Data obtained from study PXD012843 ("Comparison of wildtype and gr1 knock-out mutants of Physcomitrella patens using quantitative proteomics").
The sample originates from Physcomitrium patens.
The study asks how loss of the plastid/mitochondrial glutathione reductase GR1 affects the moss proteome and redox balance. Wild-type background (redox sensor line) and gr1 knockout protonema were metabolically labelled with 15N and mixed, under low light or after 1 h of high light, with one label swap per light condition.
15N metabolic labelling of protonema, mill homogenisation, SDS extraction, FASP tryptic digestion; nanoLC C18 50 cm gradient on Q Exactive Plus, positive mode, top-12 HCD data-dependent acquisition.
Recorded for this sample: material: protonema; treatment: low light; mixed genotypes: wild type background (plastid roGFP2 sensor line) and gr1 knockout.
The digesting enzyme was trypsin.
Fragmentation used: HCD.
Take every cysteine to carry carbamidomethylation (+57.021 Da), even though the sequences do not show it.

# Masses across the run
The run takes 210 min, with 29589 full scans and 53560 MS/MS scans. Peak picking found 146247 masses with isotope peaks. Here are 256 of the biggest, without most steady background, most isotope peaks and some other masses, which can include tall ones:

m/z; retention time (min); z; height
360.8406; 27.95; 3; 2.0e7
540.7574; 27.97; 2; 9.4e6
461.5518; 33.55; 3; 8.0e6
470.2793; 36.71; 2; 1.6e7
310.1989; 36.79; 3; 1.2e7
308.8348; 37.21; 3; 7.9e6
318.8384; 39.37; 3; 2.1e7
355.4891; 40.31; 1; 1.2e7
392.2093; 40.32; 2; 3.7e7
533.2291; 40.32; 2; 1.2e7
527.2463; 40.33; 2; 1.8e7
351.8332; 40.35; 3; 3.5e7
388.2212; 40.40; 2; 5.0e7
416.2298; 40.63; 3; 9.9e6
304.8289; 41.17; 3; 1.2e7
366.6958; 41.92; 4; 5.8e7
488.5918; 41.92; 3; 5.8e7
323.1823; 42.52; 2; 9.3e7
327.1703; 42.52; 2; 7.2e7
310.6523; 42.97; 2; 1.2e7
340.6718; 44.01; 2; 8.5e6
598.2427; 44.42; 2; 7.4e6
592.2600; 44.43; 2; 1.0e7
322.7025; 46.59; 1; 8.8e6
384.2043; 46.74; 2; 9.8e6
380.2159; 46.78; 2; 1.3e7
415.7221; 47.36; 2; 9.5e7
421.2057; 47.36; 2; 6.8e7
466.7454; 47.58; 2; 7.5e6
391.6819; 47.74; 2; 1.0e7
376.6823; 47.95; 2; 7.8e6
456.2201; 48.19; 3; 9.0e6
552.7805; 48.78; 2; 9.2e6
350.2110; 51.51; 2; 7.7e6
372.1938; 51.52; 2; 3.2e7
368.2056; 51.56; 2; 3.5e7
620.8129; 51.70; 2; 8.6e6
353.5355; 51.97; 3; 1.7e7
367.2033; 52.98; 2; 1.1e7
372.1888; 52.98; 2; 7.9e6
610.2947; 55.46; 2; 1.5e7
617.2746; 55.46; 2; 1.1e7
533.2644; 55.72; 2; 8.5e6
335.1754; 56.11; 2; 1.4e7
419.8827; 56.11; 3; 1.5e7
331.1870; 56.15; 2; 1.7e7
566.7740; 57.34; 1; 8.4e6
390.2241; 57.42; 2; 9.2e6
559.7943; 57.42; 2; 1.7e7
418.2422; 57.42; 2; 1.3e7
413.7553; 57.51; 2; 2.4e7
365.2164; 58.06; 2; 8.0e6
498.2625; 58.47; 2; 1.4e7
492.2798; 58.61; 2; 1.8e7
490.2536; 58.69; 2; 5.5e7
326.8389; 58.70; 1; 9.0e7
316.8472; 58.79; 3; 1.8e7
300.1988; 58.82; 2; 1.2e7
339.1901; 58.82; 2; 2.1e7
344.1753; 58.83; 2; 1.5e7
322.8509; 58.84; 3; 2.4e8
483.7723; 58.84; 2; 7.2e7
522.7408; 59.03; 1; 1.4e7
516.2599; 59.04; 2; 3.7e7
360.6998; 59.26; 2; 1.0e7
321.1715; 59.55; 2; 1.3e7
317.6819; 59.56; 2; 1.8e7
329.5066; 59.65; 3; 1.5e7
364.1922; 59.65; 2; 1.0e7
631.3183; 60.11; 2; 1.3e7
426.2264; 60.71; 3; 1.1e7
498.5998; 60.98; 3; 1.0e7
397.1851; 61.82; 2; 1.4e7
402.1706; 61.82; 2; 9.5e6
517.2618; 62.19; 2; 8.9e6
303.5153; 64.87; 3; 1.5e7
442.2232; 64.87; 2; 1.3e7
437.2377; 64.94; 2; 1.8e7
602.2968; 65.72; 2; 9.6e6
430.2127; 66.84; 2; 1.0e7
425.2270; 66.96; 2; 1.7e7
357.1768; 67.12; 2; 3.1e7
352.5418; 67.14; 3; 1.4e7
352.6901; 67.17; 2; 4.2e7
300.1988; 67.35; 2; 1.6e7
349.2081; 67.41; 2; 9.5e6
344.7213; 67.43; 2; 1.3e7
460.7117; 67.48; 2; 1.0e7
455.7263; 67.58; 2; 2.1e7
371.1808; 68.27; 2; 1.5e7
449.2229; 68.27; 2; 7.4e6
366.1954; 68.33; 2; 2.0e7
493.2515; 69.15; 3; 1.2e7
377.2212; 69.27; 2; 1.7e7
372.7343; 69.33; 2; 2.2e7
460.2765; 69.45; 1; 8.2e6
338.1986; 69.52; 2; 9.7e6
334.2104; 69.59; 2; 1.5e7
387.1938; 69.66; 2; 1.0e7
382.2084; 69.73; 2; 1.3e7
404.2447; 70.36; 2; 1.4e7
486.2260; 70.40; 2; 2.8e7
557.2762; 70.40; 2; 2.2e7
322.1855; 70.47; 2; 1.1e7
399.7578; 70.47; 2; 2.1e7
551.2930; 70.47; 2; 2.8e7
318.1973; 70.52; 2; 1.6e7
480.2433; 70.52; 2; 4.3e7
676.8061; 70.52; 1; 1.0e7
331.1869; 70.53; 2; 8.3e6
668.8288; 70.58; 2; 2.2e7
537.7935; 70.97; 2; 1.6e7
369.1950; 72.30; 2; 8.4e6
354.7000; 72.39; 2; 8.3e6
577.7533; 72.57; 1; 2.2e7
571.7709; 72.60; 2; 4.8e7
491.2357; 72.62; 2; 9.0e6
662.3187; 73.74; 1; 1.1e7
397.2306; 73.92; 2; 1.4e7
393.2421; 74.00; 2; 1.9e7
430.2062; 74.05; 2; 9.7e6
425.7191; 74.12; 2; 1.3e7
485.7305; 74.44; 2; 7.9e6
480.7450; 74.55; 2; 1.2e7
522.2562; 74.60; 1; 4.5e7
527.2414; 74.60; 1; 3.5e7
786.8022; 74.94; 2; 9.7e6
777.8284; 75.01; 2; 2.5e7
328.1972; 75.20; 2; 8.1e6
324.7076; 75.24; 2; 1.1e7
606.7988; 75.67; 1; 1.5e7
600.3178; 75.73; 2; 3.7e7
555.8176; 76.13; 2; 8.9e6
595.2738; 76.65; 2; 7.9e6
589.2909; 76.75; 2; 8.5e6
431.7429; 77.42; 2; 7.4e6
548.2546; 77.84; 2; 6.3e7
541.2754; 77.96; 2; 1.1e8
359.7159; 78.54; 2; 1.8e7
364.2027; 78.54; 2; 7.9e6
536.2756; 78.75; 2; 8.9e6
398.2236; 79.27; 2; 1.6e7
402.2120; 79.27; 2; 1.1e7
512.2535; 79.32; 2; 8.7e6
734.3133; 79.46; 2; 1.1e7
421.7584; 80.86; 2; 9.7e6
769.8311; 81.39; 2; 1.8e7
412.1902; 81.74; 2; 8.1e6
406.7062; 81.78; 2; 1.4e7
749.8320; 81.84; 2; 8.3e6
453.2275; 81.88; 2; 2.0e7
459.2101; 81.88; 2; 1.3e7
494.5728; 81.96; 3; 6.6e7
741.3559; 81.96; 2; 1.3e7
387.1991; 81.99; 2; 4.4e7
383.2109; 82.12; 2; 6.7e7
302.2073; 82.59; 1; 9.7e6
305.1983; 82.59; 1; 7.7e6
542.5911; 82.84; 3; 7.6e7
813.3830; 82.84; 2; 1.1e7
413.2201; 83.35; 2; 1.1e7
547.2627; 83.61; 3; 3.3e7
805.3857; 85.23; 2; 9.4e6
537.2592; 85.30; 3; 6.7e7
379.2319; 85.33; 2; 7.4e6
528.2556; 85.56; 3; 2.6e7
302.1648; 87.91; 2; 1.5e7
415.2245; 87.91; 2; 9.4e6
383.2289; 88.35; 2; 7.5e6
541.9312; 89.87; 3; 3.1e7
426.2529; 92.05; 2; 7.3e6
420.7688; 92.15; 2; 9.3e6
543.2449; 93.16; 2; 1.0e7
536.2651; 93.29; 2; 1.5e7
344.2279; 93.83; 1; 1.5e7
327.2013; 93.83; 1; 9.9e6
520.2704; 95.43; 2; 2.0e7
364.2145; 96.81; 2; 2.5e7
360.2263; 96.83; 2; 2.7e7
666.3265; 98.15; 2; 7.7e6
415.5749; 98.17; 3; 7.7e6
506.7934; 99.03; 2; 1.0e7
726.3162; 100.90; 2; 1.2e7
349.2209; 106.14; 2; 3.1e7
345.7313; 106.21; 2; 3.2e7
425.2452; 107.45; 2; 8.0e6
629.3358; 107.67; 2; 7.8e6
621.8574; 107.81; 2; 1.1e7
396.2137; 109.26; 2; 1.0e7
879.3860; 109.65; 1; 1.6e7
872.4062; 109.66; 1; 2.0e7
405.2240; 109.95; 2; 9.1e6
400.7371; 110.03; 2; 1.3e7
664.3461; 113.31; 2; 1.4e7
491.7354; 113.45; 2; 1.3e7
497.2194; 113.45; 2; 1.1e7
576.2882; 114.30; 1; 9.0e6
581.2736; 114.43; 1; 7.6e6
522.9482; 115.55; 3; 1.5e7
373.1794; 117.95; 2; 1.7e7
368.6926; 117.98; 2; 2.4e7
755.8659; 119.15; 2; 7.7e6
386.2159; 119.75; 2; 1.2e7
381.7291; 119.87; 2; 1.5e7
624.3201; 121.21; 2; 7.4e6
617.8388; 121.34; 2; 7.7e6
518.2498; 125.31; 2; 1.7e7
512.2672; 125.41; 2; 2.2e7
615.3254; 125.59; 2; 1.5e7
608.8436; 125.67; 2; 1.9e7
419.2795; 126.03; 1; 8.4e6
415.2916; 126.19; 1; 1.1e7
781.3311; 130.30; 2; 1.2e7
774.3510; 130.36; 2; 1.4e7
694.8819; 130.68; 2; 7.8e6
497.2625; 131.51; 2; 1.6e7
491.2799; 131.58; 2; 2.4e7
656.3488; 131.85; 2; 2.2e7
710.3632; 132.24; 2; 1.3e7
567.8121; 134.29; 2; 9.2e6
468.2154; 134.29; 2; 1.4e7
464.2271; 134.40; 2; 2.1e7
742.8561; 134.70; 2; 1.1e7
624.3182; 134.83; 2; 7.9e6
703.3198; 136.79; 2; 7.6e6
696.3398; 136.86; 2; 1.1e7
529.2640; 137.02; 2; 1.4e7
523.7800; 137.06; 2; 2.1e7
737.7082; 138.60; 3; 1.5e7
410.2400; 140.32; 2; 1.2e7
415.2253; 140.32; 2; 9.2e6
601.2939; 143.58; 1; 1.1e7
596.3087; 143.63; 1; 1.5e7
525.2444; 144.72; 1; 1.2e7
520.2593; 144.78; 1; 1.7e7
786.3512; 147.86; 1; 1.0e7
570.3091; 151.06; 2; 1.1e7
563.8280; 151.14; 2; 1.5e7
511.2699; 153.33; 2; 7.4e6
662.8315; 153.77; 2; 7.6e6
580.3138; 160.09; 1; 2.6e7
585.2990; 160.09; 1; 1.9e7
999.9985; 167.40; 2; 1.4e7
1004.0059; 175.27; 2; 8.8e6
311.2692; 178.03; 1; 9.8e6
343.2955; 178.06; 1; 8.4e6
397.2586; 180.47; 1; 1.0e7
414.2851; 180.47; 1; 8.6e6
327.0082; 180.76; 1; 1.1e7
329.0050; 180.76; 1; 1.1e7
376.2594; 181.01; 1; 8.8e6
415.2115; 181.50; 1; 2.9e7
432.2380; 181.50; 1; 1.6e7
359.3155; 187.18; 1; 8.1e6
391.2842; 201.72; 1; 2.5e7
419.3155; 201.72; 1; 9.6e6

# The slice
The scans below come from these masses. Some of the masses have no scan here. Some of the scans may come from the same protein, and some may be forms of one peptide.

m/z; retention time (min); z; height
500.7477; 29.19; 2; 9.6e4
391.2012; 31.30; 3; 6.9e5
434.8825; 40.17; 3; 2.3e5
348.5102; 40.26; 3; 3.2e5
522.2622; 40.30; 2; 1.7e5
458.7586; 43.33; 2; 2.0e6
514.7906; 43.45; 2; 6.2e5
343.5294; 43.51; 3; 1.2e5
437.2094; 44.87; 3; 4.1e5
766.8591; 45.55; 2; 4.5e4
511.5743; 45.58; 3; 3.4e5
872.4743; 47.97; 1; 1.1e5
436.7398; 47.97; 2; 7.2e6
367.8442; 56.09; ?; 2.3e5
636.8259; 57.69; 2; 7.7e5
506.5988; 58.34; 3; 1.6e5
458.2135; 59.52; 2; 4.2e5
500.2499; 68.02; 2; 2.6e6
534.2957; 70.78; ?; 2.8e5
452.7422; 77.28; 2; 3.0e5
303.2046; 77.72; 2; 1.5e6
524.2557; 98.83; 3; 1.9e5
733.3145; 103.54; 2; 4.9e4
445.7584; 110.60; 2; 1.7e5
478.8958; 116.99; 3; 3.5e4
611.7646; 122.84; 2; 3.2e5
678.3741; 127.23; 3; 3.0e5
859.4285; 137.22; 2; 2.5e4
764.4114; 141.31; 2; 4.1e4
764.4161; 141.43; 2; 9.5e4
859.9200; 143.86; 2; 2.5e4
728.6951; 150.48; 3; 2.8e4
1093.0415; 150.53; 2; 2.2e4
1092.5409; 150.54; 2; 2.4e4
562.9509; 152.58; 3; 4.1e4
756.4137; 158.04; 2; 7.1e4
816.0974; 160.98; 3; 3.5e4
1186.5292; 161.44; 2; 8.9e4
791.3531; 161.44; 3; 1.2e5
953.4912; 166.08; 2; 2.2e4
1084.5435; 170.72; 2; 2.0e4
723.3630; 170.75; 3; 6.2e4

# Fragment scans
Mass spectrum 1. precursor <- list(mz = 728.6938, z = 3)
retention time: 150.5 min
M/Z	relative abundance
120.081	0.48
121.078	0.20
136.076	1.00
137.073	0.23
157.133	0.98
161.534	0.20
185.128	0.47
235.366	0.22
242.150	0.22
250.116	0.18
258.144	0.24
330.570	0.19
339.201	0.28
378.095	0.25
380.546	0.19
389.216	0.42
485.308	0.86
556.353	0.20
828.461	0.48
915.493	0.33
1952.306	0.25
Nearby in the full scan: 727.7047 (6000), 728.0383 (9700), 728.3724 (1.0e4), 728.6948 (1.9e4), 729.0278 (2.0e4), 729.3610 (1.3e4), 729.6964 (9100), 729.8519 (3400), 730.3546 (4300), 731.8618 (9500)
Interpreted peaks: 136.076 is Imm-Y | 157.133 is a2 | 485.308 is y4 | 120.081 is Imm-F | 828.461 is y8 | 185.128 is b2 | 389.216 is b4 | 915.493 is y9 | 339.201 is internal PLQ | 378.095 is internal DDM[Oxidation] | 258.144 is y2-NH3 | 242.150 is b3 | 556.353 is y5
Candidates, best first:
* AIGFIDDM[Oxidation]INYSSANAPLQK: highly likely, 90%

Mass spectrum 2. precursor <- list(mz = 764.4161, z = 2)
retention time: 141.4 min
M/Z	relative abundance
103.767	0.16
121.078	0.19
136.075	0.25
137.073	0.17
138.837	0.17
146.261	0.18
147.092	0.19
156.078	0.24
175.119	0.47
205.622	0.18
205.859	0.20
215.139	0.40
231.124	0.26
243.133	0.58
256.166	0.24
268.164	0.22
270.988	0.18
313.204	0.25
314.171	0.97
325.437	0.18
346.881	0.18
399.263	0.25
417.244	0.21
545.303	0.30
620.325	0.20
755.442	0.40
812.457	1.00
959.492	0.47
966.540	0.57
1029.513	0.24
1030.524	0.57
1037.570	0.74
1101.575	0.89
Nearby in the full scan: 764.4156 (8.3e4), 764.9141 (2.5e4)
Interpreted peaks: 812.457 is y7 | 314.171 is b3 | 1101.575 is y10 | 1037.570 is y10-CH4SO | 243.133 is b2 | 1030.524 is y9 | 966.540 is y9-CH4SO | 959.492 is y8 | 175.119 is y1 | 215.139 is a2 | 755.442 is y6 | 545.303 is y4 | 256.166 is internal AIA | 268.164 is internal GPI | 417.244 is y3
Candidates, best first:
* ELAIAAM[Oxidation]GPIQELR: almost certain, 99%

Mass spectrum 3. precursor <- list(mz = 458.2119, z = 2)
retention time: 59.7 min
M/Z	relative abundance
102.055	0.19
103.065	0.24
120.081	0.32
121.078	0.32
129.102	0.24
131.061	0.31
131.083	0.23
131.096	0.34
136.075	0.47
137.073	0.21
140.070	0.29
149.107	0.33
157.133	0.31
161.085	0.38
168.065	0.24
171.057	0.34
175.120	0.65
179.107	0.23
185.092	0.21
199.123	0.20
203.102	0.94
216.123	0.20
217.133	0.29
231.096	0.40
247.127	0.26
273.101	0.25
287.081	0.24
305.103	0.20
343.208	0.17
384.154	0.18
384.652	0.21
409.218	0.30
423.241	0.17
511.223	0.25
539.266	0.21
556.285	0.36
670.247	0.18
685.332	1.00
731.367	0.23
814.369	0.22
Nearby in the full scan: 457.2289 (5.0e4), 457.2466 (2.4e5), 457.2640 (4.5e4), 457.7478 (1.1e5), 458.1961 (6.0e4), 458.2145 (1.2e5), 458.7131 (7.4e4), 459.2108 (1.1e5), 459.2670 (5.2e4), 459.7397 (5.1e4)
Interpreted peaks: 685.332 is y5 | 203.102 is a2 | 175.120 is y1 | 136.075 is Imm-Y | 231.096 is b2 | 556.285 is y4 | 120.081 is Imm-F | 409.218 is y3 | 814.369 is y6 | 102.055 is Imm-E
Candidates, best first:
* TEEFYAR: highly likely, 90%

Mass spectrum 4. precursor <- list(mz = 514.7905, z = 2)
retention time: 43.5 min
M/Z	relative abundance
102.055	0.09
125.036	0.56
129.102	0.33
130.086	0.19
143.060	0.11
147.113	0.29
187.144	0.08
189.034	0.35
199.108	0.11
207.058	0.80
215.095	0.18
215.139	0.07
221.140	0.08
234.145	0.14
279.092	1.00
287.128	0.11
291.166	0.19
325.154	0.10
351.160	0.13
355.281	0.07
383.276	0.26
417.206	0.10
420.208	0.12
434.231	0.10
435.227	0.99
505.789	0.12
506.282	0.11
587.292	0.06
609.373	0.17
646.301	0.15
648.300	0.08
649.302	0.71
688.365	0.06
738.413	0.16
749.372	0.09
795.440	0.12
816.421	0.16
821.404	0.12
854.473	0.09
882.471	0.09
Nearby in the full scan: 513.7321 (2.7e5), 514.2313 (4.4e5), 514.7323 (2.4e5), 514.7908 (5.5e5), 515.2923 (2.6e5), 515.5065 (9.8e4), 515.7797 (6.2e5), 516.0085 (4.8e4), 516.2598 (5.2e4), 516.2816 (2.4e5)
Interpreted peaks: 129.102 is y1-H2O | 147.113 is y1 | 383.276 is b3 | 291.166 is y3 | 130.086 is y1-NH3 | 609.373 is b5 | 738.413 is b6 | 646.301 is y6 | 234.145 is y2 | 505.789 is precursor-H2O^2 | 795.440 is b7 | 420.208 is y4 | 506.282 is precursor-NH3^2 | 854.473 is y8-H2O | 102.055 is Imm-E | 882.471 is b8 | 355.281 is a3
Candidates, best first:
* RLIPEEGSK: almost certain, 99%

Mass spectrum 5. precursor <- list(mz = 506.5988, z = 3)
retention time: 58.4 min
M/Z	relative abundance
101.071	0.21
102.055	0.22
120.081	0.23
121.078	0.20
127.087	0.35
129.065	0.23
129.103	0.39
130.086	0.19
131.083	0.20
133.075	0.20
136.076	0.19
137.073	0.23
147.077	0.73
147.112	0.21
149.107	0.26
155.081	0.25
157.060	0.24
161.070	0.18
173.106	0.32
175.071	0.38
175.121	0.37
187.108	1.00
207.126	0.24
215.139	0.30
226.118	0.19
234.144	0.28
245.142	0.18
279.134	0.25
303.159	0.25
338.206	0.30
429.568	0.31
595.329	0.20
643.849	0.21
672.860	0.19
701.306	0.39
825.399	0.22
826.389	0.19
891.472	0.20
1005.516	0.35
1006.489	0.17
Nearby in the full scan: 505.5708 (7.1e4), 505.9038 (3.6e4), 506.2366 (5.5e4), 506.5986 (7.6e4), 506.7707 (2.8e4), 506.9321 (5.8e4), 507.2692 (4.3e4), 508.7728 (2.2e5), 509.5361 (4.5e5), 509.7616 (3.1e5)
Interpreted peaks: 147.077 is a2 | 129.103 is y1-H2O | 175.071 is b2 | 1005.516 is y9 | 429.568 is y12^3 | 338.206 is y6^2 | 234.144 is y2 | 157.060 is b2-H2O | 643.849 is y12^2 | 147.112 is y1 | 891.472 is y8 | 595.329 is y11^2 | 226.118 is internal GPA | 130.086 is y1-NH3
Candidates, best first:
* SSGPAINTDDKVVSK: almost certain, 99%

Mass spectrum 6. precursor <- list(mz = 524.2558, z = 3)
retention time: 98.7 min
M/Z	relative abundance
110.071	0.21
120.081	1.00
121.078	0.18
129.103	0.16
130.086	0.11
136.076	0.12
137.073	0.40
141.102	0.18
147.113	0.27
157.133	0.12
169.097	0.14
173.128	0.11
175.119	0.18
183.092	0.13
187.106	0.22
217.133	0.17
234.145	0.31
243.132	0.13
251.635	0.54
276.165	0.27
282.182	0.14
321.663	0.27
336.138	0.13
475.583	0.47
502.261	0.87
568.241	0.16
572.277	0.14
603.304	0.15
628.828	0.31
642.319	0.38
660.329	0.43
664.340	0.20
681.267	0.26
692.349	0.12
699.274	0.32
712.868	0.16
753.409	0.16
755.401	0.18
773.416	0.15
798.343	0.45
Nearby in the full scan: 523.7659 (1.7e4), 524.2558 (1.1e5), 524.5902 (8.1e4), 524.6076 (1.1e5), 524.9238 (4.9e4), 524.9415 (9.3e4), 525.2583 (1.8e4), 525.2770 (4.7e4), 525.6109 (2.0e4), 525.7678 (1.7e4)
Interpreted peaks: 502.261 is y4 | 251.635 is y4^2 | 798.343 is b7 | 660.329 is y6 | 642.319 is y6-H2O | 699.274 is b6 | 276.165 is y2 | 321.663 is y6-H2O^2 | 681.267 is b6-H2O | 187.106 is a2 | 110.071 is Imm-H | 175.119 is y1 | 755.401 is y7-H2O | 568.241 is b5 | 603.304 is y5 | 773.416 is y7
Candidates, best first:
* DVDHTMVLGTPETR: almost certain, 99%

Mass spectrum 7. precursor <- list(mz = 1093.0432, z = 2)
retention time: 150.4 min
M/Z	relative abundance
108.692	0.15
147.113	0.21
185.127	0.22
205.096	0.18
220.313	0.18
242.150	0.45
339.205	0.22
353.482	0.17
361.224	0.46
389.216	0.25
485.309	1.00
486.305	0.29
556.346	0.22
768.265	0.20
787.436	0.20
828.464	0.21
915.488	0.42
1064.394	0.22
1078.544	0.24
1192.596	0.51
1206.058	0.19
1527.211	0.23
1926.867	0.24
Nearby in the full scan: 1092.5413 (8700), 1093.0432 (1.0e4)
Interpreted peaks: 485.309 is y4 | 1192.596 is y11 | 361.224 is a4 | 242.150 is b3 | 915.488 is y9 | 389.216 is b4 | 1078.544 is y10 | 339.205 is internal PLQ | 556.346 is y5 | 185.127 is b2 | 828.464 is y8 | 147.113 is y1 | 205.096 is internal GF
Candidates, best first:
* AIGFIDDM[Oxidation]INYSSANAPLQK isolated at M+1: almost certain, 99%

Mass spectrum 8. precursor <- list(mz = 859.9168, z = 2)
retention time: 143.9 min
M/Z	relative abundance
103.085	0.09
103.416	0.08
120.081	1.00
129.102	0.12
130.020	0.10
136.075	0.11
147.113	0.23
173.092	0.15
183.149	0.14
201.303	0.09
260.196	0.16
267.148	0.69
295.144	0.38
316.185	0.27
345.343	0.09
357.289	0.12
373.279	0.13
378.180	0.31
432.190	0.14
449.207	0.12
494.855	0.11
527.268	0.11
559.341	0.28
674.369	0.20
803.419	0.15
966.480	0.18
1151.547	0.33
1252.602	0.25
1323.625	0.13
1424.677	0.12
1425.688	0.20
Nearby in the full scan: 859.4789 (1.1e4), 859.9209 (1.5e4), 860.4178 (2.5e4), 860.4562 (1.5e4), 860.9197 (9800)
Interpreted peaks: 120.081 is Imm-F | 267.148 is a2 | 295.144 is b2 | 1151.547 is y10 | 378.180 is b3-H2O | 559.341 is y5 | 1252.602 is y11 | 147.113 is y1 | 674.369 is y6 | 966.480 is y8 | 260.196 is y2 | 173.092 is internal TA | 803.419 is y7 | 1323.625 is y12 | 373.279 is y3 | 129.102 is y1-H2O | 1424.677 is y13 | 136.075 is Imm-Y
Candidates, best first:
* FFTATGQYEN[Deamidated]GELLK: almost certain, 99%

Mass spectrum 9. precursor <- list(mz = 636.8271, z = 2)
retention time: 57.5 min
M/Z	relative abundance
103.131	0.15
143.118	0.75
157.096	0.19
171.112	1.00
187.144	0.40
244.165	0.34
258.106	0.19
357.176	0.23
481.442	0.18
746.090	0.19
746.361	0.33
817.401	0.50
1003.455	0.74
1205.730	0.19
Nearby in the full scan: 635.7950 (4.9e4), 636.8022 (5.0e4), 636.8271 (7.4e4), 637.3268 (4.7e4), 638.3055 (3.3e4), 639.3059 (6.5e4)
Interpreted peaks: 171.112 is b2 | 143.118 is a2 | 1003.455 is y11 | 817.401 is y9 | 244.165 is y2 | 746.361 is y8 | 357.176 is internal AVGE | 157.096 is internal VG | 258.106 is internal GEA
Candidates, best first:
* VAVGEAGATSDAPK: highly likely, 90%

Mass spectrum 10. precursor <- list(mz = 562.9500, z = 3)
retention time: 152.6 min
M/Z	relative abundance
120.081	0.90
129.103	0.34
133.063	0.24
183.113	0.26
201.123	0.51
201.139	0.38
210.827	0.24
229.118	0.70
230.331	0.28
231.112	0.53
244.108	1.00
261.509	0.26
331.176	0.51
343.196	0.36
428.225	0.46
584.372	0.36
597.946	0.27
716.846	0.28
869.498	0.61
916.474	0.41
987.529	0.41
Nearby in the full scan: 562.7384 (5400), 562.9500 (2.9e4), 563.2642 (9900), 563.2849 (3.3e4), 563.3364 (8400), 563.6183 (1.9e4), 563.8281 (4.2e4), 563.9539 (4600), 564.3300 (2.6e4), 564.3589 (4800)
Interpreted peaks: 120.081 is Imm-F | 229.118 is b2 | 201.123 is a2 | 428.225 is y4 | 987.529 is y9 | 916.474 is y8 | 129.103 is y1-H2O
Candidates, best first:
* LDDINEAFDLLHSGK: highly likely, 90%

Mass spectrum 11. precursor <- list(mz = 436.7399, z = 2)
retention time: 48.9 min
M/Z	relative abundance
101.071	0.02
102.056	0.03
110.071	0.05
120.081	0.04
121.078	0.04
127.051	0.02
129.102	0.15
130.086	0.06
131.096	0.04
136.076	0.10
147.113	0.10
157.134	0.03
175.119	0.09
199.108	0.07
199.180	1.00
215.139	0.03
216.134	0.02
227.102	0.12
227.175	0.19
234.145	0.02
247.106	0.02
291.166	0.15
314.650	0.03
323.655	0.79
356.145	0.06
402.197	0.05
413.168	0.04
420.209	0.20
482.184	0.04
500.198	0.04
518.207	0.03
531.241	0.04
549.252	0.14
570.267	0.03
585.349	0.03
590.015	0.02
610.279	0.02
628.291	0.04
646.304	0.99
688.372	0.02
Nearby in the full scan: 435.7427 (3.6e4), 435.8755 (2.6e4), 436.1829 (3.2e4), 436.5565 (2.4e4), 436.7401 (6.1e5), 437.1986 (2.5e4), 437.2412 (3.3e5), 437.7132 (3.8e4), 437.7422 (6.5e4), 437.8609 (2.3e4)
Compared with scan 4, the neutral mass is about 156.10 Da lighter. The peaks in common include scan 4's y1, y2, y3, y4 and y6. Shifted by that mass: scan 4's b3 to 227.175 (b2 here).
Interpreted peaks: 199.180 is a2 | 646.304 is y6 | 323.655 is y6^2 | 420.209 is y4 | 227.175 is b2 | 129.102 is y1-H2O | 291.166 is y3 | 549.252 is y5 | 227.102 is internal PE | 147.113 is y1 | 199.108 is internal PE-CO | 130.086 is y1-NH3 | 356.145 is internal PEE | 402.197 is y4-H2O | 500.198 is internal PEEGS | 413.168 is internal PEEG | 531.241 is y5-H2O | 628.291 is y6-H2O | 102.056 is Imm-E | 314.650 is y6-H2O^2 | 216.134 is y2-H2O | 234.145 is y2
Candidates, best first:
* LIPEEGSK: almost certain, 99%

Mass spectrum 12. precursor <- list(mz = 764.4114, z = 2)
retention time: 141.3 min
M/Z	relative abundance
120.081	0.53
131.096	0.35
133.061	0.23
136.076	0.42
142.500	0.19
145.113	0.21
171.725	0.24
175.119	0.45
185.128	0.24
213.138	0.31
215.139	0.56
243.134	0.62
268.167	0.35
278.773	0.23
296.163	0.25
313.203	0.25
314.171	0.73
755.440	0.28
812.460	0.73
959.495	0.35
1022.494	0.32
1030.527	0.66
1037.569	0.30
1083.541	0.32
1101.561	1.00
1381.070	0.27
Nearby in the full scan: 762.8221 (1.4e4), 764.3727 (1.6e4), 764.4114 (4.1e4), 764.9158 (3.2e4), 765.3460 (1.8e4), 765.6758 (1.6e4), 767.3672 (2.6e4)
The same precursor as scan 2 and at about the same time. The peaks in common include that scan's b2, b3, y1, y6, y7, y8, y9 and y10.
Interpreted peaks: 1101.561 is y10 | 314.171 is b3 | 812.460 is y7 | 1030.527 is y9 | 243.134 is b2 | 215.139 is a2 | 175.119 is y1 | 268.167 is internal GPI | 959.495 is y8 | 1083.541 is y10-H2O | 1037.569 is y10-CH4SO | 755.440 is y6 | 296.163 is b3-H2O | 185.128 is internal LA
Candidates, best first:
* ELAIAAM[Oxidation]GPIQELR: almost certain, 99%

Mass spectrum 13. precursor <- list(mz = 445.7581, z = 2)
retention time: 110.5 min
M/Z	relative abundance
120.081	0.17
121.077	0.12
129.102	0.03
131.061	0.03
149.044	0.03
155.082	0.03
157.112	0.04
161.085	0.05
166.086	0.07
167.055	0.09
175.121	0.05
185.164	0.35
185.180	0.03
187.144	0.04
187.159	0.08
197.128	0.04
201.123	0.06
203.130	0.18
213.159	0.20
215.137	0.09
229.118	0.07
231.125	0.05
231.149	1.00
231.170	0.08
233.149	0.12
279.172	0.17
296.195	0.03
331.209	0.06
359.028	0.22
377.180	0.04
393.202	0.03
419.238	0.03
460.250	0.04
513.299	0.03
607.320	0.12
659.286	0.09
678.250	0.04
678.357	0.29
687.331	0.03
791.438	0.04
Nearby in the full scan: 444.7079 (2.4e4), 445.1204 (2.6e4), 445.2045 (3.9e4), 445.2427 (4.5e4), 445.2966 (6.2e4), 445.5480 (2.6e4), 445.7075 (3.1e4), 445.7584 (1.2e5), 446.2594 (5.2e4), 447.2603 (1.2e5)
Interpreted peaks: 185.164 is a2 | 678.357 is y6 | 213.159 is b2 | 120.081 is Imm-F | 607.320 is y5 | 331.209 is y3 | 175.121 is y1 | 791.438 is y7 | 460.250 is y4
Candidates, best first:
* VLAFEVGR: almost certain, 99%

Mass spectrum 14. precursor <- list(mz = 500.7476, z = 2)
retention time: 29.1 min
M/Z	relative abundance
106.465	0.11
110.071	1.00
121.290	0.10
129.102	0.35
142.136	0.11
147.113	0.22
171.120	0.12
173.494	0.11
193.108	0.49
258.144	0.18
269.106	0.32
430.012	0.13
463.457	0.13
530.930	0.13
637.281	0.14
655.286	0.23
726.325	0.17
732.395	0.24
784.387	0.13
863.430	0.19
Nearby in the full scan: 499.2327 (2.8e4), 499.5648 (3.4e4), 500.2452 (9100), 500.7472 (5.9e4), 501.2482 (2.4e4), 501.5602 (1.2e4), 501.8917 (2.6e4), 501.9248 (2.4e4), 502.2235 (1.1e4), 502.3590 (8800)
Interpreted peaks: 110.071 is Imm-H | 129.102 is y1-H2O | 269.106 is b2 | 732.395 is y7 | 655.286 is b6 | 147.113 is y1 | 863.430 is y8 | 258.144 is y2-NH3 | 726.325 is b7 | 637.281 is b6-H2O
Candidates, best first:
* HMGSELAQK: almost certain, 99%

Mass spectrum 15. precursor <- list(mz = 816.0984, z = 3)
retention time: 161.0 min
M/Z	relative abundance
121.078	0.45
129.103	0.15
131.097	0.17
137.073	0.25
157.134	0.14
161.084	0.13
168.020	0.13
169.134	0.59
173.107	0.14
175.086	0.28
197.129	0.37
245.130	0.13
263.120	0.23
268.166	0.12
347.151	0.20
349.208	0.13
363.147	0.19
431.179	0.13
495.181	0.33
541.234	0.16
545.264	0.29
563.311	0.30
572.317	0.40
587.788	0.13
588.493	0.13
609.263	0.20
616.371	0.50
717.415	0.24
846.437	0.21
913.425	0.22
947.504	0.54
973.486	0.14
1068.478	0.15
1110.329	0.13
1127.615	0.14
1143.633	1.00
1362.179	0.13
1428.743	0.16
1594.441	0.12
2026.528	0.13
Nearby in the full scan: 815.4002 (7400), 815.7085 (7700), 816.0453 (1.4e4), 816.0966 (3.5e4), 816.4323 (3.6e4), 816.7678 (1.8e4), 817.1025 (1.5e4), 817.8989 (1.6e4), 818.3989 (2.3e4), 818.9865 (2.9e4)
Interpreted peaks: 1143.633 is y11 | 947.504 is y9 | 616.371 is y6 | 572.317 is y11^2 | 563.311 is y11-H2O^2 | 717.415 is y7 | 129.103 is y1-H2O | 157.134 is a2 | 349.208 is y3 | 268.166 is b3-H2O
Candidates, best first:
* ALTAAGEAFSVGDLPVTETPVATTK: highly likely, 90%

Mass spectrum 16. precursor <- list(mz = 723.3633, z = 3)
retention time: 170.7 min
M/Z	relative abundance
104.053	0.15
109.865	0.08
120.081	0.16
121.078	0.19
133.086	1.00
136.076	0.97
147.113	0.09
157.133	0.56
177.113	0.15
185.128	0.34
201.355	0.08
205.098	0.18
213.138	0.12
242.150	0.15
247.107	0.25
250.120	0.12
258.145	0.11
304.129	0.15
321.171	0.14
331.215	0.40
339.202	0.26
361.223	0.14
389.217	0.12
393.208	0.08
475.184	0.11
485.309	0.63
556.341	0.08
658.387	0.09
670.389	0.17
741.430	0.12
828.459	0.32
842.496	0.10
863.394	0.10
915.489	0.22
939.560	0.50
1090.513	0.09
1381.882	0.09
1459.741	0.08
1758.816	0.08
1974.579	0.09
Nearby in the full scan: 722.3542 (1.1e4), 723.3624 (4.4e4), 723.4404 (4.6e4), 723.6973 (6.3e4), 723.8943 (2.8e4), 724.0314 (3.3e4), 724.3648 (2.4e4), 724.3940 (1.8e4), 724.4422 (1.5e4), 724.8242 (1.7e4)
Relative to scan 1, the neutral mass is about 15.99 Da lighter. The peaks in common include scan 1's b2, b3, b4, y4, y5, y8 and y9.
Interpreted peaks: 136.076 is Imm-Y | 485.309 is y4 | 157.133 is a2 | 185.128 is b2 | 828.459 is y8 | 339.202 is internal PLQ | 915.489 is y9 | 205.098 is internal GF | 670.389 is y6 | 120.081 is Imm-F | 104.053 is Imm-M | 242.150 is b3 | 361.223 is a4 | 741.430 is y7 | 389.217 is b4 | 475.184 is internal IDDM | 258.145 is y2-NH3 | 863.394 is b8 | 1090.513 is b10 | 147.113 is y1 | 556.341 is y5
Candidates, best first:
* AIGFIDDMINYSSANAPLQK: almost certain, 99%

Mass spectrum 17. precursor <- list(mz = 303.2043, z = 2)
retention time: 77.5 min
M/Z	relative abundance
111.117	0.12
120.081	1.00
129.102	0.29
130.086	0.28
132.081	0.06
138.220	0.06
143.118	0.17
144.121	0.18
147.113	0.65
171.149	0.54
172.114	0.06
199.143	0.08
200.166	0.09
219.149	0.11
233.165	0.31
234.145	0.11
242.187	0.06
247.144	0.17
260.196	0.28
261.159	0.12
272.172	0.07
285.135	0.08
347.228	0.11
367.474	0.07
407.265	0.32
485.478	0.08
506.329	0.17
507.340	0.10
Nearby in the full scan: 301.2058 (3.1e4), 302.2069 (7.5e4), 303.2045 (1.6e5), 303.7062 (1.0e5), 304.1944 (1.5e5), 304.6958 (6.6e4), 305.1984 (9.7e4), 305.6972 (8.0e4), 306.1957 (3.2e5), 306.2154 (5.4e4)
Interpreted peaks: none
Candidates, best first: no peptide assigned

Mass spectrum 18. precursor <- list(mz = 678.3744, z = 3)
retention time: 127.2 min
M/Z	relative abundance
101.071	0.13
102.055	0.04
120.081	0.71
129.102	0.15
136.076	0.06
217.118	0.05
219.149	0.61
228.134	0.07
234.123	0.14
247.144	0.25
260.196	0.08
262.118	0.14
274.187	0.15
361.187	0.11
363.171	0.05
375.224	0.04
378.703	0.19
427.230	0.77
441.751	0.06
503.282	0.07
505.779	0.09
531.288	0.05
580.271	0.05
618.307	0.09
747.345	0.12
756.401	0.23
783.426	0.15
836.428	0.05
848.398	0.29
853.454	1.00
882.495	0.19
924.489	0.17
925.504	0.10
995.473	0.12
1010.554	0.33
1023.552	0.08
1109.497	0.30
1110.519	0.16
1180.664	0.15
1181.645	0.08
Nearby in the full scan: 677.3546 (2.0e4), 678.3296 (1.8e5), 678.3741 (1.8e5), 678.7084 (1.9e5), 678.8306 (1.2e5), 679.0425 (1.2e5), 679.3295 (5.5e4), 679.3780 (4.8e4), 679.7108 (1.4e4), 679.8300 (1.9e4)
Interpreted peaks: 853.454 is y8 | 427.230 is y8^2 | 1010.554 is b9 | 756.401 is y7 | 882.495 is b8 | 378.703 is y7^2 | 924.489 is y9 | 783.426 is b7 | 274.187 is y2 | 1180.664 is b11 | 101.071 is Imm-Q | 505.779 is b9^2 | 1023.552 is y10 | 503.282 is y10-H2O^2 | 228.134 is internal VQ | 441.751 is b8^2 | 531.288 is y5 | 580.271 is internal PPQAGE | 836.428 is y8-NH3 | 102.055 is Imm-E
Candidates, best first:
* KPLSIEDVQVAPPQAGEVR: highly likely, 90%

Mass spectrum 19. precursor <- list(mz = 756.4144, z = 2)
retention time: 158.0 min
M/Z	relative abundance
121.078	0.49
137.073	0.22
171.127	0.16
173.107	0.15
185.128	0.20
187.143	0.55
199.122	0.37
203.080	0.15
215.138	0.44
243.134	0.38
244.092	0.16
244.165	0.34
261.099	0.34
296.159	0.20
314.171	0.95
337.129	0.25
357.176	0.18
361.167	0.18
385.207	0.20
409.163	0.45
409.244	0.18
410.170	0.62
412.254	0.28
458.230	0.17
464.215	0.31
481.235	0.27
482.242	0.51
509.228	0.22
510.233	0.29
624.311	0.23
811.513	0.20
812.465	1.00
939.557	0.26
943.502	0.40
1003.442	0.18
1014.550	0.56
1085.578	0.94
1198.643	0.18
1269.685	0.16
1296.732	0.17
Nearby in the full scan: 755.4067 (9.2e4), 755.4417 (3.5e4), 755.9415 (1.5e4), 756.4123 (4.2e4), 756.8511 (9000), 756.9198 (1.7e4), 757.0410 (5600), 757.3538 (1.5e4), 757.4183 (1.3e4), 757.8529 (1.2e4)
Against scan 12, the neutral mass is about 15.99 Da lighter. Recurring here: that scan's b2, b3 and y7. Moved by the same mass: that scan's y8 to 943.502, y9 to 1014.550, y10 to 1085.578.
Interpreted peaks: 812.465 is y7 | 314.171 is b3 | 1085.578 is y10 | 1014.550 is y9 | 215.138 is a2 | 943.502 is y8 | 243.134 is b2 | 296.159 is b3-H2O | 409.244 is b4-H2O | 1198.643 is y11 | 1269.685 is y12
Candidates, best first:
* ELAIAAMGPIQELR: highly likely, 90%

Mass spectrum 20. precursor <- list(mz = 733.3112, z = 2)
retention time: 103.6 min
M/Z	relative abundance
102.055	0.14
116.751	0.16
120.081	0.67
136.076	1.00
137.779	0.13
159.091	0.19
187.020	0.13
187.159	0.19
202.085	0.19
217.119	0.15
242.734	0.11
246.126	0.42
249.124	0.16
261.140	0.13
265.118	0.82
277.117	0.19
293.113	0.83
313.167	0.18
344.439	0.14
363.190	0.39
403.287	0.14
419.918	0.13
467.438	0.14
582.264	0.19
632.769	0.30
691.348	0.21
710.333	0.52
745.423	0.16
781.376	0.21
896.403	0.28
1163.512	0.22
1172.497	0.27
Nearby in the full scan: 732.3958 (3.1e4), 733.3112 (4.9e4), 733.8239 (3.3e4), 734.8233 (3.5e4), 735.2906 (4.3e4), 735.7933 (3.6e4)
Interpreted peaks: 136.076 is Imm-Y | 293.113 is b2 | 265.118 is a2 | 120.081 is Imm-F | 710.333 is y6 | 363.190 is y3 | 896.403 is y8 | 1172.497 is y10 | 781.376 is y7 | 277.117 is internal EF | 249.124 is internal EF-CO | 102.055 is Imm-E
Candidates, best first:
* YEFEDAPSYSEK isolated at M+1: more likely than not, 80%

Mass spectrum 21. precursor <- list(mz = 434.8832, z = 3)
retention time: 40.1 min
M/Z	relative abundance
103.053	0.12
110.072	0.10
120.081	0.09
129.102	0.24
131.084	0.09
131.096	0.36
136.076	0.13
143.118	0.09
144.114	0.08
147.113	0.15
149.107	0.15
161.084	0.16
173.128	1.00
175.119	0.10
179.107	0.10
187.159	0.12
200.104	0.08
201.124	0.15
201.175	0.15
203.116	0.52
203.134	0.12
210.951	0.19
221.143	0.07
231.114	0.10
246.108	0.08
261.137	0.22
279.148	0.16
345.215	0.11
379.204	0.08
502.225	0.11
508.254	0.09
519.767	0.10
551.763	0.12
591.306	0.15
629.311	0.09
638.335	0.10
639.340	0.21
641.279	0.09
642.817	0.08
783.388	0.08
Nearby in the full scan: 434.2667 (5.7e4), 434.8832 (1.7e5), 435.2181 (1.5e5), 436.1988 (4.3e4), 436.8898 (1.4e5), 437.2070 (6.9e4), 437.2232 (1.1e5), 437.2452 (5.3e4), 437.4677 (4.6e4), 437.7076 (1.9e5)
Interpreted peaks: 173.128 is a2 | 129.102 is y1-H2O | 201.124 is b2 | 147.113 is y1 | 551.763 is y10^2 | 345.215 is y3 | 519.767 is y10-CH4SO^2 | 110.072 is Imm-H | 629.311 is y5 | 508.254 is y9^2 | 246.108 is internal SGT
Candidates, best first:
* SISGTEVHM[Oxidation]PTK: more likely than not, 75%

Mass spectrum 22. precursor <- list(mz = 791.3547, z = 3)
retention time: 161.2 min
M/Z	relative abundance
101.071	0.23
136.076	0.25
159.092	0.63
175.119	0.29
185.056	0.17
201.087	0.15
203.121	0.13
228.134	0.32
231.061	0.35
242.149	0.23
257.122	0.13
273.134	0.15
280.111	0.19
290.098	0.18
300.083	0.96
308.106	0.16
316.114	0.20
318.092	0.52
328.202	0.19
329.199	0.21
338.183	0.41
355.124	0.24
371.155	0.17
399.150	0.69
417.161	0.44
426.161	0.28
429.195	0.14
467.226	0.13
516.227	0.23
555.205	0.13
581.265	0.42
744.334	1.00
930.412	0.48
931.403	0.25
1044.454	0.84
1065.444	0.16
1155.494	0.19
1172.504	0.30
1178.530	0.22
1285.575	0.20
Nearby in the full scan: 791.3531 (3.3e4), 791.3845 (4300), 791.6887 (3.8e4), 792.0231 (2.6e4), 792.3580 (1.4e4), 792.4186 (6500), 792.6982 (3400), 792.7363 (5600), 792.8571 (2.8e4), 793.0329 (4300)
Interpreted peaks: 744.334 is y5 | 300.083 is b3-H2O | 1044.454 is y7 | 399.150 is b4-H2O | 159.092 is Imm-W | 318.092 is b3 | 930.412 is y6 | 417.161 is b4 | 581.265 is y4 | 338.183 is y2 | 231.061 is b2 | 228.134 is internal VQ | 1172.504 is y8 | 175.119 is y1 | 136.076 is Imm-Y | 516.227 is b5 | 242.149 is internal LQ | 101.071 is Imm-Q | 316.114 is internal DAE | 1285.575 is y9 | 1155.494 is y8-NH3 | 290.098 is a3 | 201.087 is internal AE | 429.195 is internal DAEL | 257.122 is internal QQ | 467.226 is y3
Candidates, best first:
* DDSVVQQDAELQNWYNEYR: almost certain, 99%

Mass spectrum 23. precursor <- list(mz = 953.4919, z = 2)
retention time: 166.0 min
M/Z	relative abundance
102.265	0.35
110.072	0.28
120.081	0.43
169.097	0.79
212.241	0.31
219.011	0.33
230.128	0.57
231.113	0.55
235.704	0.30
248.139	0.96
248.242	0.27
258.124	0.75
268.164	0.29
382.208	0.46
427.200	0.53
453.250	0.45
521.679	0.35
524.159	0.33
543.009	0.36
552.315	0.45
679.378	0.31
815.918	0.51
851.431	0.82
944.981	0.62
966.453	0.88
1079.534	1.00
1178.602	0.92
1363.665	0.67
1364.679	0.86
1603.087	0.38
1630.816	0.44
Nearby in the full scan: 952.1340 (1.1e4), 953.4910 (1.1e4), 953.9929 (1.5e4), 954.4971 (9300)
Interpreted peaks: 1079.534 is y9 | 248.139 is a2 | 1178.602 is y10 | 966.453 is y8 | 1364.679 is y12 iso1 | 851.431 is y7 | 169.097 is internal PA | 258.124 is b2-H2O | 1363.665 is y12 | 944.981 is precursor-NH3^2 | 427.200 is b4-NH3 | 815.918 is y15^2 | 382.208 is internal PAVN | 552.315 is internal PAVNAV | 1630.816 is y15 | 120.081 is Imm-F | 679.378 is y5 | 268.164 is internal PAV
Candidates, best first:
* QFPAVNAVIDGDDIIYR: highly likely, 90%

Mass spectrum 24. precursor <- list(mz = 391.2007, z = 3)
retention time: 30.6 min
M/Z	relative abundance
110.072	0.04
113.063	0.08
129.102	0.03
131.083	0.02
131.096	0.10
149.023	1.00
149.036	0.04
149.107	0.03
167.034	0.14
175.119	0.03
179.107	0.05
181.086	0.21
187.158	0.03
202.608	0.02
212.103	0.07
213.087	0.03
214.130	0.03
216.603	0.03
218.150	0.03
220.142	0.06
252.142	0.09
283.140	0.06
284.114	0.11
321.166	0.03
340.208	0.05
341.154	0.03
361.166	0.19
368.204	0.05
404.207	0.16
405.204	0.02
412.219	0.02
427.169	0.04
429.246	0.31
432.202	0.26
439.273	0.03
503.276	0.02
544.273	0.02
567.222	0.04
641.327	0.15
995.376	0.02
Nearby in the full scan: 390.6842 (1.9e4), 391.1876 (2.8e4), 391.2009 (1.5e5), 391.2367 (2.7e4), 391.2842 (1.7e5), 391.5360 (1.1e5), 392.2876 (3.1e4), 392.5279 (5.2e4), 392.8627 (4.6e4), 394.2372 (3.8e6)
Interpreted peaks: 429.246 is y4 | 432.202 is b4 | 181.086 is b3^2 | 361.166 is b3 | 404.207 is a4 | 641.327 is y6 | 283.140 is internal PNA | 368.204 is b4-CH4SO | 218.150 is y2 | 216.603 is b4^2 | 129.102 is y1-H2O | 214.130 is b2 | 321.166 is y6^2 | 412.219 is y4-NH3 | 544.273 is y5
Candidates, best first:
* RGM[Oxidation]AVPDPNAK: almost certain, 99%

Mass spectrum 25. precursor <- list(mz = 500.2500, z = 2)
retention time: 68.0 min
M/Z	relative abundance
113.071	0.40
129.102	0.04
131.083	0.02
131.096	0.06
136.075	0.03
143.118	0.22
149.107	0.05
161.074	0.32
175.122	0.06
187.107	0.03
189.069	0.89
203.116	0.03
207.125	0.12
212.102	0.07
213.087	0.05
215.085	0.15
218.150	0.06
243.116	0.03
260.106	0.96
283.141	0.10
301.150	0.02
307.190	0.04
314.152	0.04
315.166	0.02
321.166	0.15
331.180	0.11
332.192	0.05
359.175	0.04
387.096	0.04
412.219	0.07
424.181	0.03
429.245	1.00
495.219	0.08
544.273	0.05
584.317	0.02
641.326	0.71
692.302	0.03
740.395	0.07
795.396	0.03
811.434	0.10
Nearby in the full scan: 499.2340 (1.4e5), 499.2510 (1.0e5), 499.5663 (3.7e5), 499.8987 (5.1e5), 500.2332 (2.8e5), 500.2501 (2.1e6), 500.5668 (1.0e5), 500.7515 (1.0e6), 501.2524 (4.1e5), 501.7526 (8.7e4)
Compared with scan 24, this peptide measures about 172.09 Da lighter. The peaks in common include scan 24's y2, y4, y5, y6 and y6^2. Shifted by that mass: scan 24's b3 to 189.069 (b2 here), b4 to 260.106 (b3 here).
Interpreted peaks: 429.245 is y4 | 260.106 is b3 | 189.069 is b2 | 641.326 is y6 | 161.074 is a2 | 321.166 is y6^2 | 331.180 is a4 | 283.141 is internal PNA | 811.434 is y8 | 495.219 is internal PDPNA | 212.102 is internal PN | 412.219 is y4-NH3 | 740.395 is y7 | 218.150 is y2 | 544.273 is y5 | 213.087 is internal PD | 332.192 is y3 | 359.175 is b4 | 129.102 is y1-H2O | 424.181 is internal PDPN | 315.166 is y3-NH3
Candidates, best first:
* GMAVPDPNAK: almost certain, 99%

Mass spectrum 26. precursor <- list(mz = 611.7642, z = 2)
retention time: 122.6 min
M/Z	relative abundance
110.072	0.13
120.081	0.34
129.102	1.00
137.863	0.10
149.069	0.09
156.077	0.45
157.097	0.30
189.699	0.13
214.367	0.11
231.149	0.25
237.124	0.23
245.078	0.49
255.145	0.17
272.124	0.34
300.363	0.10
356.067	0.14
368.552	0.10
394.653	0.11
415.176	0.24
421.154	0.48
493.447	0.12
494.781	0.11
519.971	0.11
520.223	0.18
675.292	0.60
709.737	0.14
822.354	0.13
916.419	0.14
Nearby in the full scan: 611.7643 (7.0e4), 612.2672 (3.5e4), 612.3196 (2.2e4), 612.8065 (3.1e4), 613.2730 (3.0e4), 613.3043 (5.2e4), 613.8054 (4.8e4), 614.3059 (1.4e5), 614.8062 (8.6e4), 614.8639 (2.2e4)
Interpreted peaks: 129.102 is a2 | 675.292 is y5 | 245.078 is internal DE | 421.154 is internal PYC | 156.077 is y1 | 272.124 is b3 | 120.081 is Imm-F | 157.097 is b2 | 415.176 is y3 | 520.223 is internal PYCV | 255.145 is y2 | 822.354 is y6 | 110.072 is Imm-H
Candidates, best first:
* GVDEFPYCVH: almost certain, 99%

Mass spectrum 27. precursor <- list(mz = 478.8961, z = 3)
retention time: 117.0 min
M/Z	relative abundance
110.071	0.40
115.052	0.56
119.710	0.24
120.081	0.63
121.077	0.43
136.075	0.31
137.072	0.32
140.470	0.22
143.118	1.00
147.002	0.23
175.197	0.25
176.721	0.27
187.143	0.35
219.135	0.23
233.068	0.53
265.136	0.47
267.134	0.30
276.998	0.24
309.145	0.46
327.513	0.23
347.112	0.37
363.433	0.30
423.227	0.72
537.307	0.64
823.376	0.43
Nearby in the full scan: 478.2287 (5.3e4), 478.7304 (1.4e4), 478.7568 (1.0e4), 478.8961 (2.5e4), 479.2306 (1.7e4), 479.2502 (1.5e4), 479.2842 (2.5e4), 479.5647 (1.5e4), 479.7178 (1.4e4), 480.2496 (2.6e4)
Interpreted peaks: none
Candidates, best first: no peptide assigned

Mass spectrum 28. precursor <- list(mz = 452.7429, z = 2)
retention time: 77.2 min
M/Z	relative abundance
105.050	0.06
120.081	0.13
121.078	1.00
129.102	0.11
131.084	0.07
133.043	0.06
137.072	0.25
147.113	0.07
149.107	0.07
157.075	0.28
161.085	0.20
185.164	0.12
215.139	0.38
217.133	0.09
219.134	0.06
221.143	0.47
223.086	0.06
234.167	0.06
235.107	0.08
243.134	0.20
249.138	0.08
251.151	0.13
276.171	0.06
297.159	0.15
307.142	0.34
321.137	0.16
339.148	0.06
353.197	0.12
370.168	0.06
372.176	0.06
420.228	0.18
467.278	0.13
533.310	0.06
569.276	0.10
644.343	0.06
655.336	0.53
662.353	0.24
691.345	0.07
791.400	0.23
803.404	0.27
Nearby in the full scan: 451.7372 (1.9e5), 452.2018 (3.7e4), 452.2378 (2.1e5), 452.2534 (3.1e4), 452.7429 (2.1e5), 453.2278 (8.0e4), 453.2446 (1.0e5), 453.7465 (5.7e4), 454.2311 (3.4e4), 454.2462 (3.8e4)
Interpreted peaks: 215.139 is a2 | 307.142 is y2 | 662.353 is y5 | 791.400 is y6 | 243.134 is b2 | 420.228 is y3 | 129.102 is y1-H2O | 147.113 is y1 | 533.310 is y4 | 644.343 is y5-H2O | 133.043 is Imm-C(cam) | 372.176 is b3
Candidates, best first:
* IEEILCK: almost certain, 99%

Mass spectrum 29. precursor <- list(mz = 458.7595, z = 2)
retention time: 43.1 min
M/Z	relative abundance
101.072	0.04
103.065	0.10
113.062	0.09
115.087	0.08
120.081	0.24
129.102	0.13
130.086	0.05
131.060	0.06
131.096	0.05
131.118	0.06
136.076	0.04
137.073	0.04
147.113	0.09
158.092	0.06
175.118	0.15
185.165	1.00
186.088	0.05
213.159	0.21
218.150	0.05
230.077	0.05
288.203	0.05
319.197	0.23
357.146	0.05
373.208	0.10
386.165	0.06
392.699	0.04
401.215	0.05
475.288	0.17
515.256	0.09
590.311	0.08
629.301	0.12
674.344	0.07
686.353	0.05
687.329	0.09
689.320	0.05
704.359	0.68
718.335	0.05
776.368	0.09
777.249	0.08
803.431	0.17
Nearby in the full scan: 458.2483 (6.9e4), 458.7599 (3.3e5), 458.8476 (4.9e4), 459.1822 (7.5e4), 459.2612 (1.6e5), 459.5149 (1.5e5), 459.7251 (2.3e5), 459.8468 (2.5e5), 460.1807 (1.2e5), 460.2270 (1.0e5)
Interpreted peaks: 185.165 is a2 | 704.359 is y7 | 319.197 is y3 | 213.159 is b2 | 803.431 is y8 | 475.288 is y5 | 129.102 is y1-H2O | 687.329 is y7-NH3 | 147.113 is y1 | 590.311 is y6 | 386.165 is internal VNDG | 230.077 is internal ND | 686.353 is y7-H2O | 130.086 is y1-NH3 | 218.150 is y2
Candidates, best first:
* LVNDGVTAK: almost certain, 99%

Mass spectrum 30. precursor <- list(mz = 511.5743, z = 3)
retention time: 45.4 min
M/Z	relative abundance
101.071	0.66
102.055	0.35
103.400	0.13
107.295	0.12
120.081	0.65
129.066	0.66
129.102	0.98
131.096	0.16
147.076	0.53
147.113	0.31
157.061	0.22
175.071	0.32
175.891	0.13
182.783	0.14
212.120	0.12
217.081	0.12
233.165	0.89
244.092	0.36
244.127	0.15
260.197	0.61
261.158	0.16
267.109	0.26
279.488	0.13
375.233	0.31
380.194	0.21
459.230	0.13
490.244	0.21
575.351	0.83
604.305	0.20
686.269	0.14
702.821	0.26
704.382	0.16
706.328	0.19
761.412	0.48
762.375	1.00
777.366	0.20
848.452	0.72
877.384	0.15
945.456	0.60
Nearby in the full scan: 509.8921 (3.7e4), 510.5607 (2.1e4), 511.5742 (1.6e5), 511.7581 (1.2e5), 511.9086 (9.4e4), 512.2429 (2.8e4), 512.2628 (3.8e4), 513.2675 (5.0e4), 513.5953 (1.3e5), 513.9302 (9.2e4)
Interpreted peaks: 129.102 is y1-H2O | 129.066 is b2 | 101.071 is a2 | 260.197 is y2 | 945.456 is y9 | 102.055 is Imm-E | 147.113 is y1 | 702.821 is y13^2 | 490.244 is y4 | 777.366 is y7 | 706.328 is y6
Candidates, best first:
* GATDDKPAASEDDIK: almost certain, 99%

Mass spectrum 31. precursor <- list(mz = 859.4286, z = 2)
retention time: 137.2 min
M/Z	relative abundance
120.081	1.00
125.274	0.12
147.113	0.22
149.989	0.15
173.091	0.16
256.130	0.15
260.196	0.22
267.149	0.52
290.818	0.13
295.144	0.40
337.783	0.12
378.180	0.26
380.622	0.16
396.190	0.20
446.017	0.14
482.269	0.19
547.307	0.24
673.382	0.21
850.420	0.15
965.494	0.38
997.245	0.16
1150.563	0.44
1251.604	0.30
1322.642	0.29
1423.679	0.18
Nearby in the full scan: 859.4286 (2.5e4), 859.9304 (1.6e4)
Relative to scan 8, this peptide measures about 0.98 Da lighter. The peaks in common include that scan's b2, y1 and y2. Moved by the same mass: that scan's y6 to 673.382, y8 to 965.494, y10 to 1150.563, y11 to 1251.604, y12 to 1322.642.
Interpreted peaks: 120.081 is Imm-F | 267.149 is a2 | 1150.563 is y10 | 295.144 is b2 | 965.494 is y8 | 1251.604 is y11 | 1322.642 is y12 | 378.180 is b3-H2O | 147.113 is y1 | 260.196 is y2 | 673.382 is y6 | 396.190 is b3 | 1423.679 is y13 | 173.091 is internal TA | 850.420 is precursor-H2O^2
Candidates, best first:
* FFTATGQYENGELLK: almost certain, 99%

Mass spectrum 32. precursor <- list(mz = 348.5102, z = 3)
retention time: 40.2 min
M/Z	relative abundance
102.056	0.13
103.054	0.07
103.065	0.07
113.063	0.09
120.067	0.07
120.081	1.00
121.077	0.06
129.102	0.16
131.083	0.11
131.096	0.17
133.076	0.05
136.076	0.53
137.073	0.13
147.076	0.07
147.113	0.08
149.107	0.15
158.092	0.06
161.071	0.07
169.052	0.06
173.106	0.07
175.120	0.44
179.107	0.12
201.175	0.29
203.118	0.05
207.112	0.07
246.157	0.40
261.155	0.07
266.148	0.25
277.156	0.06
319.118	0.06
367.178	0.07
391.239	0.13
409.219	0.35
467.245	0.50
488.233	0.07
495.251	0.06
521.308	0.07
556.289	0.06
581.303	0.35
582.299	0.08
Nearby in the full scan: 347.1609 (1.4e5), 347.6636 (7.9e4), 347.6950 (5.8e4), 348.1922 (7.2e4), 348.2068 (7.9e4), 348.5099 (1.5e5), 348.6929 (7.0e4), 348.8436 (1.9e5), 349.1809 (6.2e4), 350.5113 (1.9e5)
Relative to scan 3, this peptide measures about 128.10 Da heavier. The peaks in common include scan 3's y1, y3 and y4.
Interpreted peaks: 120.081 is Imm-F | 136.076 is Imm-Y | 175.120 is y1 | 246.157 is y2 | 409.219 is y3 | 102.056 is Imm-E | 488.233 is b4 | 158.092 is y1-NH3 | 556.289 is y4
Candidates, best first:
* KTEEFYAR: almost certain, 98%

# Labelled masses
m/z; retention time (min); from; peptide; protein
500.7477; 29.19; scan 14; HMGSELAQK; mitochondrial processing peptidase (A9SI85)
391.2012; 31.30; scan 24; RGM[Oxidation]AVPDPNAK; Lipoxygenase (A9U1H4)
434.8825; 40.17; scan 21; SISGTEVHM[Oxidation]PTK (uncertain); dihydrolipoyllysine-residue succinyltransferase (A9T2C3), if the peptide is right
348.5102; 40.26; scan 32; KTEEFYAR; Cytochrome c oxidase subunit 5C (A0A7I4EK16)
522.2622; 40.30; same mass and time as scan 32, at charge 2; KTEEFYAR; Cytochrome c oxidase subunit 5C (A0A7I4EK16)
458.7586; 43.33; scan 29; LVNDGVTAK; Ribosomal protein L10e/L16 domain-containing protein (A9TWJ0)
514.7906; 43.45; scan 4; RLIPEEGSK; Lipoxygenase (A9U1H4)
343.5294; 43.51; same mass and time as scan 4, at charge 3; RLIPEEGSK; Lipoxygenase (A9U1H4)
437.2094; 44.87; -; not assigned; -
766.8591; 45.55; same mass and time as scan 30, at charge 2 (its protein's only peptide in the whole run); GATDDKPAASEDDIK; SKP1-like protein (A0A2K1IUG6) (rests on one peptide)
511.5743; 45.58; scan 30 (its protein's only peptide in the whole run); GATDDKPAASEDDIK; SKP1-like protein (A0A2K1IUG6) (rests on one peptide)
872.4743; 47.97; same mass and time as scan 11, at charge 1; LIPEEGSK; Lipoxygenase (A9U1H4)
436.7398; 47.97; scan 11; LIPEEGSK; Lipoxygenase (A9U1H4)
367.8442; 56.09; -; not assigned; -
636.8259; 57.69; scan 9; VAVGEAGATSDAPK; dihydrolipoyllysine-residue succinyltransferase (A9T2C3)
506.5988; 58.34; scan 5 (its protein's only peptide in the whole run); SSGPAINTDDKVVSK; CP12 domain-containing protein (A0A2K1IRL2) (rests on one peptide)
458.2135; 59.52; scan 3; TEEFYAR; Cytochrome c oxidase subunit 5C (A0A7I4EK16)
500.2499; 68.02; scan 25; GMAVPDPNAK; Lipoxygenase (A9U1H4)
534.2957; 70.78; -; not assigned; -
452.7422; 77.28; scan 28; IEEILCK; dihydrolipoyllysine-residue succinyltransferase (A9T2C3)
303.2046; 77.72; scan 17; not assigned; -
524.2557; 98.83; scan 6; DVDHTMVLGTPETR; mitochondrial processing peptidase (A9SI85)
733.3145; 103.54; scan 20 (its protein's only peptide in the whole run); YEFEDAPSYSEK isolated at M+1 (uncertain); Tocopherol cyclase (A0A2K1K9S0), if the peptide is right (rests on one peptide)
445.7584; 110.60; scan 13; VLAFEVGR; a variant or close relative of enoyl-[acyl-carrier-protein] reductase (NADH) (A0A2K1K2V8)
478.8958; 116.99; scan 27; not assigned; -
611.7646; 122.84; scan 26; GVDEFPYCVH; Ribosomal protein L10e/L16 domain-containing protein (A9TWJ0)
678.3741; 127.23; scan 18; KPLSIEDVQVAPPQAGEVR; S-(hydroxymethyl)glutathione dehydrogenase (A9SCG3)
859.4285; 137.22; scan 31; FFTATGQYENGELLK; Uncharacterized protein (A0A2K1IZJ7)
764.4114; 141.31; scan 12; ELAIAAM[Oxidation]GPIQELR; mitochondrial processing peptidase (A9SI85)
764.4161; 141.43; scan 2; ELAIAAM[Oxidation]GPIQELR; mitochondrial processing peptidase (A9SI85)
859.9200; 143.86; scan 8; FFTATGQYEN[Deamidated]GELLK; Uncharacterized protein (A0A2K1IZJ7)
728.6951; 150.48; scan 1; AIGFIDDM[Oxidation]INYSSANAPLQK; enoyl-[acyl-carrier-protein] reductase (NADH) (A0A2K1K2V8)
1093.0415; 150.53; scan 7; AIGFIDDM[Oxidation]INYSSANAPLQK isolated at M+1; enoyl-[acyl-carrier-protein] reductase (NADH) (A0A2K1K2V8)
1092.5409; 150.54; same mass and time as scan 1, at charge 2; AIGFIDDM[Oxidation]INYSSANAPLQK; enoyl-[acyl-carrier-protein] reductase (NADH) (A0A2K1K2V8)
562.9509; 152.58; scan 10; LDDINEAFDLLHSGK; S-(hydroxymethyl)glutathione dehydrogenase (A9SCG3)
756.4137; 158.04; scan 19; ELAIAAMGPIQELR; mitochondrial processing peptidase (A9SI85)
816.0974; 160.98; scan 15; ALTAAGEAFSVGDLPVTETPVATTK; Uncharacterized protein (A0A2K1IZJ7)
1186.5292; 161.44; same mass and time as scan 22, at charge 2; DDSVVQQDAELQNWYNEYR; Lipoxygenase (A9U1H4)
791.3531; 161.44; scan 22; DDSVVQQDAELQNWYNEYR; Lipoxygenase (A9U1H4)
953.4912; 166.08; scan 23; QFPAVNAVIDGDDIIYR; dihydrolipoyllysine-residue succinyltransferase (A9T2C3)
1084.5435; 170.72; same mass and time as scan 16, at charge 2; AIGFIDDMINYSSANAPLQK; enoyl-[acyl-carrier-protein] reductase (NADH) (A0A2K1K2V8)
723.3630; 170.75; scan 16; AIGFIDDMINYSSANAPLQK; enoyl-[acyl-carrier-protein] reductase (NADH) (A0A2K1K2V8)

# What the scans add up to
- Scans 1, 7, 13 and 16: 2 peptides of enoyl-[acyl-carrier-protein] reductase (NADH) (LOC112287039, A0A2K1K2V8) or of its close relatives.
- Scans 2, 6, 12, 14 and 19: 3 peptides of mitochondrial processing peptidase (LOC112293601, A9SI85). These scans cover residues 50-63, 339-347 and 469-482 of its 496 residues.
- Scans 3 and 32: 2 peptides of Cytochrome c oxidase subunit 5C (A0A7I4EK16). These scans cover residues 50-57 of its 92 residues.
- Scans 4, 11, 22, 24 and 25: 5 peptides of Lipoxygenase (LOC112292633, A9U1H4). These scans cover residues 673-683, 720-738 and 798-806 of its 922 residues.
- Scans 8, 15 and 31: 2 peptides of Uncharacterized protein (LOC112295004, A0A2K1IZJ7). These scans cover residues 194-208 and 212-236 of its 329 residues.
- Scans 9, 23 and 28: 3 peptides of dihydrolipoyllysine-residue succinyltransferase (LOC112282336, A9T2C3). These scans cover residues 137-143, 157-170 and 307-323 of its 464 residues. Scan 21 may belong here too.
- Scans 10 and 18: 2 peptides of S-(hydroxymethyl)glutathione dehydrogenase (LOC112294548, A9SCG3). These scans cover residues 20-38 and 355-369 of its 380 residues.
- Scans 26 and 29: 2 peptides of Ribosomal protein L10e/L16 domain-containing protein (LOC112292063, A9TWJ0). These scans cover residues 42-51 and 190-198 of its 223 residues.